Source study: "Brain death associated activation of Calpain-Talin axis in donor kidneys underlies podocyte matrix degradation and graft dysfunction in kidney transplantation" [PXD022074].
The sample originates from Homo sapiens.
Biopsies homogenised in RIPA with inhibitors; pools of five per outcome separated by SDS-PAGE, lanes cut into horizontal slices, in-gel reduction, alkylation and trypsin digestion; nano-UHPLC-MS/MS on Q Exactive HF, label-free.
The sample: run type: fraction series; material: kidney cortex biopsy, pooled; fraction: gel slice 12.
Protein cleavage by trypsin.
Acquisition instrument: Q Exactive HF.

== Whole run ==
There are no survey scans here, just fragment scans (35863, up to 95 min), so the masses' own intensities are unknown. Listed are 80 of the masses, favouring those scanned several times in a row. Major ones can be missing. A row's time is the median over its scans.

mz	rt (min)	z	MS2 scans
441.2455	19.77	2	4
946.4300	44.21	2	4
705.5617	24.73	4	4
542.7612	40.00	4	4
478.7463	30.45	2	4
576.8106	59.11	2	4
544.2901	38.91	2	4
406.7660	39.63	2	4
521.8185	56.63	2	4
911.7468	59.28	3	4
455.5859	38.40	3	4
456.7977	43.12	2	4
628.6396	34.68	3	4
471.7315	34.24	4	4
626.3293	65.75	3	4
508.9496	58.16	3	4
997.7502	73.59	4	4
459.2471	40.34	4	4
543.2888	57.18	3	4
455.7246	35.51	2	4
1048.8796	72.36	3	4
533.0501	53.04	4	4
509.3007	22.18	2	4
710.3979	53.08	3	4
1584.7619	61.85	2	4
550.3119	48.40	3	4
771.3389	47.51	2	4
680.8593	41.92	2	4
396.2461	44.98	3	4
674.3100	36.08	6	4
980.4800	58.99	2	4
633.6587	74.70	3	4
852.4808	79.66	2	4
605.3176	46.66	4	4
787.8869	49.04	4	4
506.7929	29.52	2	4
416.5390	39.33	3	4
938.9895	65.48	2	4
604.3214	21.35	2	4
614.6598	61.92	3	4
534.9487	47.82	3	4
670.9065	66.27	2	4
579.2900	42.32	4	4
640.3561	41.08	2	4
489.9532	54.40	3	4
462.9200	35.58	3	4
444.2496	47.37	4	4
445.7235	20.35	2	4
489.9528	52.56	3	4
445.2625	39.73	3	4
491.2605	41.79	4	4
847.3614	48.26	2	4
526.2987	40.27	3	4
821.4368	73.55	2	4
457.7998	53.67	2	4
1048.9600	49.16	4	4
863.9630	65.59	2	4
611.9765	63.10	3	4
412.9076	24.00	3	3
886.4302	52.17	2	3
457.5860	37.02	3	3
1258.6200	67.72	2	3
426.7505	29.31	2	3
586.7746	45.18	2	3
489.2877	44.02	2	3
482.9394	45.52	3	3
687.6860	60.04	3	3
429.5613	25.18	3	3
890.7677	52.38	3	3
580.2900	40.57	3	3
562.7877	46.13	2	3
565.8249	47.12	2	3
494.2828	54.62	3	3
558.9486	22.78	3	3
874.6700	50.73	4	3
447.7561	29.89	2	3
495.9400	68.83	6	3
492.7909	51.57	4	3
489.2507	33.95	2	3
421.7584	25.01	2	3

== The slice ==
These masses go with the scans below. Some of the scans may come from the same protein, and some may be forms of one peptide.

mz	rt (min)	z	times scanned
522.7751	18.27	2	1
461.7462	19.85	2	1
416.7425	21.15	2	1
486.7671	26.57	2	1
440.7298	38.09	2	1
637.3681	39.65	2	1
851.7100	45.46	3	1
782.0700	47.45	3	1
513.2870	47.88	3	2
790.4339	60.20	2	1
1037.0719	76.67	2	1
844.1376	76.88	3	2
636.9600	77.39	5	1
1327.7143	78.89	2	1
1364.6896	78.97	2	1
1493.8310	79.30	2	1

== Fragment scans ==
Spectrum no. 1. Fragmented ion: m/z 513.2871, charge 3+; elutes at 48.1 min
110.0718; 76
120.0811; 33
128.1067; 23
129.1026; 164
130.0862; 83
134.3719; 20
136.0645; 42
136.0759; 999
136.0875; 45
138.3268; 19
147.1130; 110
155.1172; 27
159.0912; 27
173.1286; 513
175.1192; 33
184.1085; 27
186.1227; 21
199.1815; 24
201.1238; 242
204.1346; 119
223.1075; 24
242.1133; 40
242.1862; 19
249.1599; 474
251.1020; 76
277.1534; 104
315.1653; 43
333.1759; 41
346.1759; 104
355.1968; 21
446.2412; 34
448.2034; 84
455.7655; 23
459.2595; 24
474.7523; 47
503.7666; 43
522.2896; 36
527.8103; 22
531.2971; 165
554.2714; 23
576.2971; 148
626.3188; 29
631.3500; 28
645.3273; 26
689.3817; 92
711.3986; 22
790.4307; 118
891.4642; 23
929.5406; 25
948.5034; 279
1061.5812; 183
Hits:
1. LYSILGTTLKDEGK (prob. 99%)
Peak assignments:
  147.11 y1
  204.13 y2
  333.18 y3
  448.20 y4
  576.30 y5
  689.38 y6
  790.43 y7
  891.46 y8
  446.24 y8^2
  948.50 y9
  474.75 y9^2
  1061.58 y10
  531.30 y10^2
  631.35 y12^2
  277.15 b2
  129.10 y1-18
  130.09 y1-17
  186.12 y2-18
  315.17 y3-18
  522.29 y10-18^2
  346.18 b3-18
  459.26 b4-18
  249.16 a2
  173.13 internal-SI-28
  201.12 internal-SI
  223.11 internal-YS-28
  242.19 internal-LK
  251.10 internal-YS
  136.08 immonium Y

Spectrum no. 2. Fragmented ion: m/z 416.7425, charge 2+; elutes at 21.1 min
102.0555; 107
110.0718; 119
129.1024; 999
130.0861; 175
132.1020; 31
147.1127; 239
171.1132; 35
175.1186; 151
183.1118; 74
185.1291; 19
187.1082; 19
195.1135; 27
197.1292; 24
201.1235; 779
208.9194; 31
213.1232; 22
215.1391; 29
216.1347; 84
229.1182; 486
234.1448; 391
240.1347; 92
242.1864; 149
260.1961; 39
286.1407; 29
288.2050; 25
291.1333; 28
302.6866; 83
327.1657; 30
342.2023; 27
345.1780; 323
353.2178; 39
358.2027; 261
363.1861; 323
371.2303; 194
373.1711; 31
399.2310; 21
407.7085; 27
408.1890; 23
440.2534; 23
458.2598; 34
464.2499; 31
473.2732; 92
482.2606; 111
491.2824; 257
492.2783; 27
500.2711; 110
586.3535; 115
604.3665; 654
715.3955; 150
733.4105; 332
Hits:
1. VELKESK (prob. 99%)
Peak assignments:
  147.11 y1
  234.14 y2
  363.19 y3
  491.28 y4
  604.37 y5
  302.69 y5^2
  733.41 y6
  229.12 b2
  342.20 b3
  129.10 y1-18
  130.09 y1-17
  216.13 y2-18
  345.18 y3-18
  473.27 y4-18
  586.35 y5-18
  715.40 y6-18
  358.20 y6-18^2
  201.12 a2
  242.19 internal-LK
  353.22 internal-ELK-18
  371.23 internal-ELK
  458.26 internal-LKES
  500.27 internal-ELKE
  102.06 immonium E

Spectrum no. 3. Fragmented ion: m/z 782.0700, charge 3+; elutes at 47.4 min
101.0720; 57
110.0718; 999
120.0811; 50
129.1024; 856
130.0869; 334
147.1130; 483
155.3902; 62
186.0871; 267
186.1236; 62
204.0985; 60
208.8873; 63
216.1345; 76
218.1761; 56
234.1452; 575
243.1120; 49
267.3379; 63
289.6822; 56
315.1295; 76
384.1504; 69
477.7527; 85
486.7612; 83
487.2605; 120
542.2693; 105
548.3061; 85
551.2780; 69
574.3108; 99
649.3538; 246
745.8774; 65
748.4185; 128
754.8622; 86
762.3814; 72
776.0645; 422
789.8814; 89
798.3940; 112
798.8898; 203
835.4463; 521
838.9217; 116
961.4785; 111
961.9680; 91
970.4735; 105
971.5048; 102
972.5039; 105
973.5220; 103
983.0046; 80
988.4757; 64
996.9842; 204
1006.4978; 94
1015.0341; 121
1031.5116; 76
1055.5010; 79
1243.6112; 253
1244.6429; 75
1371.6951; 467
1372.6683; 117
Hits:
1. [+43.0058]-SGQSLTDRITAAQHSVTGSAVSK (prob. 80%)
2. none of these (prob. 20%)
Peak assignments:
  147.11 y1
  234.15 y2
  548.31 y6
  649.35 y7
  748.42 y8
  835.45 y9
  972.50 y10
  486.76 y10^2
  971.50 y19^2
  1015.03 y20^2
  1244.64 b12
  1372.67 b13
  798.89 b15^2
  1006.50 b20^2
  129.10 y1-18
  130.09 y1-17
  216.13 y2-18
  477.75 y10-18^2
  542.27 y11-17^2
  789.88 b15-18^2
  961.97 b19-18^2
  776.06 parent-18^3
  186.09 internal-GQ
  101.07 immonium Q
  110.07 immonium H

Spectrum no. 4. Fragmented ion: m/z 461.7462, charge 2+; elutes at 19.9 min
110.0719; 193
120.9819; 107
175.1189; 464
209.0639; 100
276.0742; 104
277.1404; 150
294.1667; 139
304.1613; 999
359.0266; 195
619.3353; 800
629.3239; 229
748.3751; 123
Hits:
1. HRPLDER (prob. 95%)
Peak assignments:
  175.12 y1
  304.16 y2
  629.32 y5
  294.17 b2
  619.34 b5
  748.38 b6
  277.14 b2-17
  110.07 immonium H

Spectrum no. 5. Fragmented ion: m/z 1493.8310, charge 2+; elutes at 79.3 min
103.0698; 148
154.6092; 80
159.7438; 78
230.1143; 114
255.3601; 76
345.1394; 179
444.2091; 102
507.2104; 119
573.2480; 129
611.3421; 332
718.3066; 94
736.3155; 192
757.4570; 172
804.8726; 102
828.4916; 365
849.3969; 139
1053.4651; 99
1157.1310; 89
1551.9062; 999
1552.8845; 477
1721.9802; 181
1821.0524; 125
Hits:
1. TQDVEYIFGIVGIPVTEIAIAAQQLGIK (prob. 90%)
Peak assignments:
  757.46 y7
  828.49 y8
  1551.91 y15
  1821.05 y18
  230.11 b2
  345.14 b3
  444.21 b4
  573.25 b5
  736.32 b6
  849.40 b7
  718.31 b6-18
  507.21 internal-DVEY
  611.34 internal-PVTEIA

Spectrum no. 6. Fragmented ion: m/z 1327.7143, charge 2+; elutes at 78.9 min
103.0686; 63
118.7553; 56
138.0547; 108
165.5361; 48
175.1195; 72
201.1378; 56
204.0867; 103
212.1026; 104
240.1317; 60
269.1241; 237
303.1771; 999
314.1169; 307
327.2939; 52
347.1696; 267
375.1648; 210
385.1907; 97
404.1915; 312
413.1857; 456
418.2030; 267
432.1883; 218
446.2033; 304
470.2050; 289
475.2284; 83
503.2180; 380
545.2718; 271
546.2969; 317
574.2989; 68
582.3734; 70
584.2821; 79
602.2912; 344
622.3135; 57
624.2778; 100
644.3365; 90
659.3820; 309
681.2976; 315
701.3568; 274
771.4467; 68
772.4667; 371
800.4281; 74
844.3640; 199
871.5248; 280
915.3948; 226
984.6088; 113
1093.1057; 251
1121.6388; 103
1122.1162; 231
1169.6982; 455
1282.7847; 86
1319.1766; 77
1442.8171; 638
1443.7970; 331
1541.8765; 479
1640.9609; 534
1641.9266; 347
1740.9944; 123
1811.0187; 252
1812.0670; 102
Hits:
1. C[+39.9949]VAVGPGGYAVVVC[+57.0215]IGQIVLLKDQR (prob. 70%)
2. none of these (prob. 30%)
Peak assignments:
  175.12 y1
  303.18 y2
  418.20 y3
  546.30 y4
  659.38 y5
  772.47 y6
  871.52 y7
  984.61 y8
  1169.70 y10
  1282.78 y11
  1442.82 y12
  1541.88 y13
  771.45 y13^2
  1640.96 y14
  1093.11 y20^2
  1121.64 y21^2
  314.12 b3
  413.19 b4
  470.21 b5
  624.28 b7
  681.30 b8
  844.36 b9
  915.39 b10
  385.19 a4
  1319.18 parent-17^2
  212.10 internal-GPG
  269.12 internal-GPGG
  375.16 internal-PGGY
  446.20 internal-PGGYA
  545.27 internal-PGGYAV

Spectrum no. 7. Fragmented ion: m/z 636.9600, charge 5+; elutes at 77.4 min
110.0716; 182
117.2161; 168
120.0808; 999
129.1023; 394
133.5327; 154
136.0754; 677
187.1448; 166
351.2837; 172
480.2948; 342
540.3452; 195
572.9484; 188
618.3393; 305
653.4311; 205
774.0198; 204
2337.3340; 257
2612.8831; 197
Hits:
1. IKQGLLPSLEDLLFYTIAEGQEKIPVHK via the M+1 peak (prob. 60%)
2. none of these (prob. 40%)
Peak assignments:
  480.29 y4
  618.34 y11^2
  540.35 b5
  653.43 b6
  129.10 y1-18
  110.07 immonium H
  120.08 immonium F
  136.08 immonium Y

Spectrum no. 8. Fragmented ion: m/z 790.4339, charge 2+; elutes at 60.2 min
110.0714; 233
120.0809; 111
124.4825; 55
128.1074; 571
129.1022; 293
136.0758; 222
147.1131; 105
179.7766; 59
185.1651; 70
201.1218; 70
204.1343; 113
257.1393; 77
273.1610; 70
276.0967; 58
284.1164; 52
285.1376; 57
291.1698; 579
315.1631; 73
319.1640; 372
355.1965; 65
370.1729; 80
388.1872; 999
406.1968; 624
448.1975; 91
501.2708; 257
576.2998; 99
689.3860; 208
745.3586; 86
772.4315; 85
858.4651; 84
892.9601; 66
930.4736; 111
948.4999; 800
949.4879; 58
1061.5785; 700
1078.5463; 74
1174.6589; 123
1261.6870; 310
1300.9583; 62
Compared with scan 1, this peptide measures about 42.01 Da heavier. Shared peaks include scan 1's y1, y2, y4, y5, y9 and y10. Shifted by that mass: scan 1's b2 to 319.16.
Hits:
1. [+42.0106]-LYSILGTTLKDEGK (prob. 85%)
2. none of these (prob. 15%)
Peak assignments:
  147.11 y1
  204.13 y2
  448.20 y4
  576.30 y5
  948.50 y9
  1061.58 y10
  1174.66 y11
  1261.69 y12
  319.16 b2
  406.20 b3
  689.39 b6
  129.10 y1-18
  315.16 y3-18
  930.47 y9-18
  388.19 b3-18
  501.27 b4-18
  772.43 b7-18
  128.11 a1
  291.17 a2
  201.12 internal-SI
  136.08 immonium Y

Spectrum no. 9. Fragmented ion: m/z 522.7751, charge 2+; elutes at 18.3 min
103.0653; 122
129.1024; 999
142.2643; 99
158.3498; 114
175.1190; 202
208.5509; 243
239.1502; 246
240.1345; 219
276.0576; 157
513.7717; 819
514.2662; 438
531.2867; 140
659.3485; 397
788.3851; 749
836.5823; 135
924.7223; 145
Hits:
1. QKEQEQVR (prob. 99%)
Peak assignments:
  175.12 y1
  531.29 y4
  659.35 y5
  788.39 y6
  514.27 b4
  239.15 b2-18
  240.13 b2-17
  513.77 parent-18^2

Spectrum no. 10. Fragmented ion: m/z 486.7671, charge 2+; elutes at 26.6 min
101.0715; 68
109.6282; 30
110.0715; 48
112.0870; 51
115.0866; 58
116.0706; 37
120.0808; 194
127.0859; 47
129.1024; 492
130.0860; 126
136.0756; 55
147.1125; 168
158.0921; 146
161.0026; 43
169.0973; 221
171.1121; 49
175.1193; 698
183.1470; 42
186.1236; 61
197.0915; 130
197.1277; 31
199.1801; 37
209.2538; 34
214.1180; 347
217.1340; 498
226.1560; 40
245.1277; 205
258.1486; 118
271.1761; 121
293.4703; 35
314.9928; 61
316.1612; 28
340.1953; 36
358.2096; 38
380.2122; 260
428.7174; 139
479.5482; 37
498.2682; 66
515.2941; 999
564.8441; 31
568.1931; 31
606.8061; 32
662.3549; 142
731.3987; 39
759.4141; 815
Hits:
1. VNPFPKDR (prob. 90%)
Peak assignments:
  175.12 y1
  515.29 y4
  258.15 y4^2
  662.35 y5
  759.41 y6
  380.21 y6^2
  214.12 b2
  158.09 y1-17
  498.27 y4-17
  428.72 y7-17^2
  197.09 b2-17
  186.12 a2
  217.13 internal-PF-28
  226.16 internal-PK
  245.13 internal-PF
  112.09 immonium R-17
  120.08 immonium F

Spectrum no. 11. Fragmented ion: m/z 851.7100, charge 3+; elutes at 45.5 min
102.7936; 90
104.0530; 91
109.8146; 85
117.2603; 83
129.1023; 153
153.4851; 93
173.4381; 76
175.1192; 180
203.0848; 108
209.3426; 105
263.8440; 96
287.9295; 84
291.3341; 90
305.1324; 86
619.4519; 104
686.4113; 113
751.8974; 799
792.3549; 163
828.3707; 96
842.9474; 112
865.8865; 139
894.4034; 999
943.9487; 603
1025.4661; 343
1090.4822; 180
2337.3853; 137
Hits:
1. MAGNEYVGFSNATFQSERESGDR via the M+1 peak (prob. 85%)
2. MAGN[+0.9840]EYVGFSNATFQSERESGDR (prob. 5%)
The 1 Da shift has two readings: isotope or deamidation.
Peak assignments (top candidate):
  175.12 y1
  792.35 y14^2
  865.89 y15^2
  894.40 y16^2
  1025.47 y18^2
  203.08 b2
  104.05 immonium M

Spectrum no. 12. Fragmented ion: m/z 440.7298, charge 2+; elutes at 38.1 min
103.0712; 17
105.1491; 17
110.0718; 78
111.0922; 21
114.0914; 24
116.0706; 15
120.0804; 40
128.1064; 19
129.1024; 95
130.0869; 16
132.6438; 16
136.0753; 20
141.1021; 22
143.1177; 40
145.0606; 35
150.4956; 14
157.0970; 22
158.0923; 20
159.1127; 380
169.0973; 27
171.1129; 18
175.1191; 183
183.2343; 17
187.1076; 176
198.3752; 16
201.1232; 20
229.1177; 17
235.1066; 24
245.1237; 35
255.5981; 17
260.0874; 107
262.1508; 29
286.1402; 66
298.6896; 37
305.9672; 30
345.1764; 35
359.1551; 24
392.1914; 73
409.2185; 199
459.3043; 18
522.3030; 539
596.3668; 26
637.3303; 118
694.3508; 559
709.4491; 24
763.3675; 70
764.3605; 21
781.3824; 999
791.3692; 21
Hits:
1. VSGDIFSR (prob. 99%)
Peak assignments:
  175.12 y1
  262.15 y2
  409.22 y3
  522.30 y4
  637.33 y5
  694.35 y6
  781.38 y7
  187.11 b2
  359.16 b4
  158.09 y1-17
  245.12 y2-17
  392.19 y3-17
  763.37 y7-18
  764.36 y7-17
  169.10 b2-18
  159.11 a2
  145.06 internal-SG
  201.12 internal-DI-28
  229.12 internal-DI
  235.11 internal-FS
  260.09 internal-SGD
  286.14 internal-GDI
  120.08 immonium F

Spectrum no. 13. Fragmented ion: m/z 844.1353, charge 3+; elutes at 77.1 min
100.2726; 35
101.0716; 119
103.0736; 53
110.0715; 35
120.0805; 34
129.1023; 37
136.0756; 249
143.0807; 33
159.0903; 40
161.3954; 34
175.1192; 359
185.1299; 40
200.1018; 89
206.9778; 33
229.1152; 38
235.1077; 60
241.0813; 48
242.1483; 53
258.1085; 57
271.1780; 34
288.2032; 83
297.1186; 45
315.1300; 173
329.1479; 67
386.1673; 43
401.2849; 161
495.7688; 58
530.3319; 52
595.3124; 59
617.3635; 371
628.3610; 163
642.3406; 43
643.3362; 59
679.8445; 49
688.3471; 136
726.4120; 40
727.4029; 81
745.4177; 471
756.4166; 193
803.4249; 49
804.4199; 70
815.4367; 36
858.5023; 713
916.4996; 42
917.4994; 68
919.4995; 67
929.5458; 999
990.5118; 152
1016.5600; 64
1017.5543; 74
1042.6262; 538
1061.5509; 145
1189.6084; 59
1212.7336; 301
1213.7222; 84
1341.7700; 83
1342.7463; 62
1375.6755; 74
Hits:
1. ITDKGLQYAAQEGLLALQSELLR (prob. 99%)
Peak assignments:
  175.12 y1
  288.20 y2
  401.28 y3
  530.33 y4
  617.36 y5
  745.42 y6
  858.50 y7
  929.55 y8
  1042.63 y9
  1212.73 y11
  1341.77 y12
  628.36 b6
  756.42 b7
  919.50 b8
  990.51 b9
  495.77 b9^2
  1061.55 b10
  1189.61 b11
  595.31 b11^2
  1375.68 b13
  688.35 b13^2
  271.18 y2-17
  727.40 y6-18
  726.41 y13-18^2
  679.84 b13-17^2
  143.08 internal-AA
  185.13 internal-LA
  200.10 internal-AQ
  235.11 internal-YA
  242.15 internal-LQ
  258.11 internal-QE
  297.12 internal-QEG-18
  315.13 internal-QEG
  386.17 internal-AQEG
  101.07 immonium Q
  136.08 immonium Y

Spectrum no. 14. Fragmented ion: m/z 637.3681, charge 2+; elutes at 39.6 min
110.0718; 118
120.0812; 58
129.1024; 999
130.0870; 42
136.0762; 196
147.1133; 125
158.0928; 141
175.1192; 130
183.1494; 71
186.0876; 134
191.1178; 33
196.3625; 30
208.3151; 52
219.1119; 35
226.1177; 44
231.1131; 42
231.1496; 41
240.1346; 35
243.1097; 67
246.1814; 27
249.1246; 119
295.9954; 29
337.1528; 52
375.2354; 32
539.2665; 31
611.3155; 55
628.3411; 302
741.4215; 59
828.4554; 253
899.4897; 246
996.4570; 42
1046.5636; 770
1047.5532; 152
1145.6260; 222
Hits:
1. KVFASLPQVER (prob. 99%)
Peak assignments:
  175.12 y1
  628.34 y5
  741.42 y6
  828.46 y7
  899.49 y8
  1046.56 y9
  1145.63 y10
  375.24 b3
  158.09 y1-17
  611.32 y5-17
  191.12 internal-FA-28
  219.11 internal-FA
  226.12 internal-PQ
  120.08 immonium F

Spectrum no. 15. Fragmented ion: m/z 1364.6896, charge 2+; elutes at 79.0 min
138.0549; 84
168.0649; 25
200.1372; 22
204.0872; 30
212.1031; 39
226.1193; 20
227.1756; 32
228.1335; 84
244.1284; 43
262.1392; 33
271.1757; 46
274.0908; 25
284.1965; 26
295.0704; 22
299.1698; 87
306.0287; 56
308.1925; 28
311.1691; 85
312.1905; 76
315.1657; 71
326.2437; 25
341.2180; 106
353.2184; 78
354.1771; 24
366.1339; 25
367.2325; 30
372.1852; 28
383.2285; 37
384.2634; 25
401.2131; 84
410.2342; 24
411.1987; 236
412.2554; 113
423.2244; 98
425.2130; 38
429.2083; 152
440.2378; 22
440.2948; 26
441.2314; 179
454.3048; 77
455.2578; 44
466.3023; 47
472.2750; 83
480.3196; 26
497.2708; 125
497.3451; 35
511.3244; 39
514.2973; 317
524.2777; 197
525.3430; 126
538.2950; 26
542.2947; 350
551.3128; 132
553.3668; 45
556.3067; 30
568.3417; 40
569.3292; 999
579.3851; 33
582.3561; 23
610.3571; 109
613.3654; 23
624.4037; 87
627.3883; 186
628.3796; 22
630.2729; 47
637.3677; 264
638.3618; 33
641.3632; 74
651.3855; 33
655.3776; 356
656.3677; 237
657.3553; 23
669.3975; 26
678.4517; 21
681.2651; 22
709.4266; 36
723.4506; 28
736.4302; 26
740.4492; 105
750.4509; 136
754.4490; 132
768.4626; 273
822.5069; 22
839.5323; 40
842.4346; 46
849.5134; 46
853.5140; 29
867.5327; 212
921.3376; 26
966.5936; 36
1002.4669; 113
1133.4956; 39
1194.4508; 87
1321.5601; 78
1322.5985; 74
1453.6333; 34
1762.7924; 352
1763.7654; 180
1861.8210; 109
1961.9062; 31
Hits:
1. SGVAGGILLVVPNVMGMMC[+57.0215]WSPPLDK (prob. 99%)
Peak assignments:
  262.14 y2
  472.28 y4
  569.33 y5
  656.37 y6
  842.43 y7
  1002.47 y8
  1133.50 y9
  1321.56 y11
  1762.79 y15
  1861.82 y16
  244.13 b3
  315.17 b4
  372.19 b5
  429.21 b6
  542.29 b7
  655.38 b8
  768.46 b9
  867.53 b10
  966.59 b11
  455.26 y4-17
  551.31 y5-18
  638.36 y6-18
  226.12 b3-18
  354.18 b5-18
  411.20 b6-18
  524.28 b7-18
  637.37 b8-18
  750.45 b9-18
  849.51 b10-18
  401.21 a6
  514.30 a7
  839.53 a10
  212.10 internal-PN
  227.18 internal-IL
  228.13 internal-GVA
  284.20 internal-GIL
  299.17 internal-AGGI
  311.17 internal-VPN
  326.24 internal-LLV
  341.22 internal-GGIL
  423.22 internal-PPLD
  630.27 internal-PNVMGM

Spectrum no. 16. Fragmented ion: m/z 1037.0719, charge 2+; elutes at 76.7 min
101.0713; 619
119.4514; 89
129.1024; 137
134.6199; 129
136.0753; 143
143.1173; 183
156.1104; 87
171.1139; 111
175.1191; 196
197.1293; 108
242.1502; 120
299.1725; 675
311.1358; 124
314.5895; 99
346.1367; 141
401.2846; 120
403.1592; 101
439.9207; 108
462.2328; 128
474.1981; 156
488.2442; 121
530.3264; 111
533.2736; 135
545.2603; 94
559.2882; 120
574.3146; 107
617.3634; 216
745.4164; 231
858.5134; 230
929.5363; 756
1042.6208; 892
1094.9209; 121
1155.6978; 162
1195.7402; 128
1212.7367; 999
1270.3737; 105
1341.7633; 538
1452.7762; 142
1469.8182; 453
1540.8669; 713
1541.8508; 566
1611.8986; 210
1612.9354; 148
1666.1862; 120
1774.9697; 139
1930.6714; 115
Relative to scan 13, this peptide measures about 457.25 Da lighter. The peaks in common include that scan's y4, y5, y6, y7, y8, y9, y11 and y12. Shifted by that mass: that scan's b8 to 462.23 (b4 here).
Hits:
1. GLQYAAQEGLLALQSELLR (prob. 99%)
Peak assignments:
  175.12 y1
  401.28 y3
  530.33 y4
  617.36 y5
  745.42 y6
  858.51 y7
  929.54 y8
  1042.62 y9
  1155.70 y10
  1212.74 y11
  1341.76 y12
  1469.82 y13
  1540.87 y14
  1611.90 y15
  1774.97 y16
  171.11 b2
  299.17 b3
  462.23 b4
  533.27 b5
  143.12 a2
  242.15 internal-LQ
  101.07 immonium Q
  136.08 immonium Y

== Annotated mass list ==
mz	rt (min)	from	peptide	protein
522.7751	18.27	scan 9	QKEQEQVR	WASH2P (or a close relative)
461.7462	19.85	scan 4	HRPLDER	WASH2P (or a close relative)
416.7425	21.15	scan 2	VELKESK	LBP
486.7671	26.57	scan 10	VNPFPKDR	GLS
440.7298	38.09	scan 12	VSGDIFSR	WASH2P (or a close relative)
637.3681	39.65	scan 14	KVFASLPQVER	WDR1
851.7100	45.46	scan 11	MAGNEYVGFSNATFQSERESGDR via the M+1 peak	GLS
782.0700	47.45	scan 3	[+43.0058]-SGQSLTDRITAAQHSVTGSAVSK (uncertain)	PICALM, if the peptide is right
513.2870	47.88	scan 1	LYSILGTTLKDEGK	WDR1
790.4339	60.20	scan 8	[+42.0106]-LYSILGTTLKDEGK	WDR1
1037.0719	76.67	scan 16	GLQYAAQEGLLALQSELLR	LBP
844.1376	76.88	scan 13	ITDKGLQYAAQEGLLALQSELLR	LBP
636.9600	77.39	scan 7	IKQGLLPSLEDLLFYTIAEGQEKIPVHK via the M+1 peak (uncertain)	GLS, if the peptide is right
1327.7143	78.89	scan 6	C[+39.9949]VAVGPGGYAVVVC[+57.0215]IGQIVLLKDQR (uncertain)	WDR1, if the peptide is right
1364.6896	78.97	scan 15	SGVAGGILLVVPNVMGMMC[+57.0215]WSPPLDK	GLS
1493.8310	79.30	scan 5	TQDVEYIFGIVGIPVTEIAIAAQQLGIK	HACL1

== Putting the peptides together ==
- Scans 1, 8 and 14: 2 peptides of WD repeat-containing protein 1 (WDR1, O75083). These scans cover residues 7-17 and 471-484 of its 606 residues. Scan 6 may belong here too.
- Scans 2, 13 and 16: 3 peptides of Lipopolysaccharide-binding protein (LBP, P18428). These scans cover residues 34-56 and 409-415 of its 481 residues.
- Scans 4, 9 and 12: 3 peptides of WAS protein family homolog 2 (WASH2P, Q6VEQ5). These scans cover residues 43-50, 127-133 and 393-400 of its 465 residues. Each could also come from a close relative.
- Scans 10, 11 and 15: 3 peptides of Glutaminase kidney isoform, mitochondrial (GLS, O94925). These scans cover residues 365-387, 482-507 and 611-618 of its 669 residues. Scan 7 may belong here too.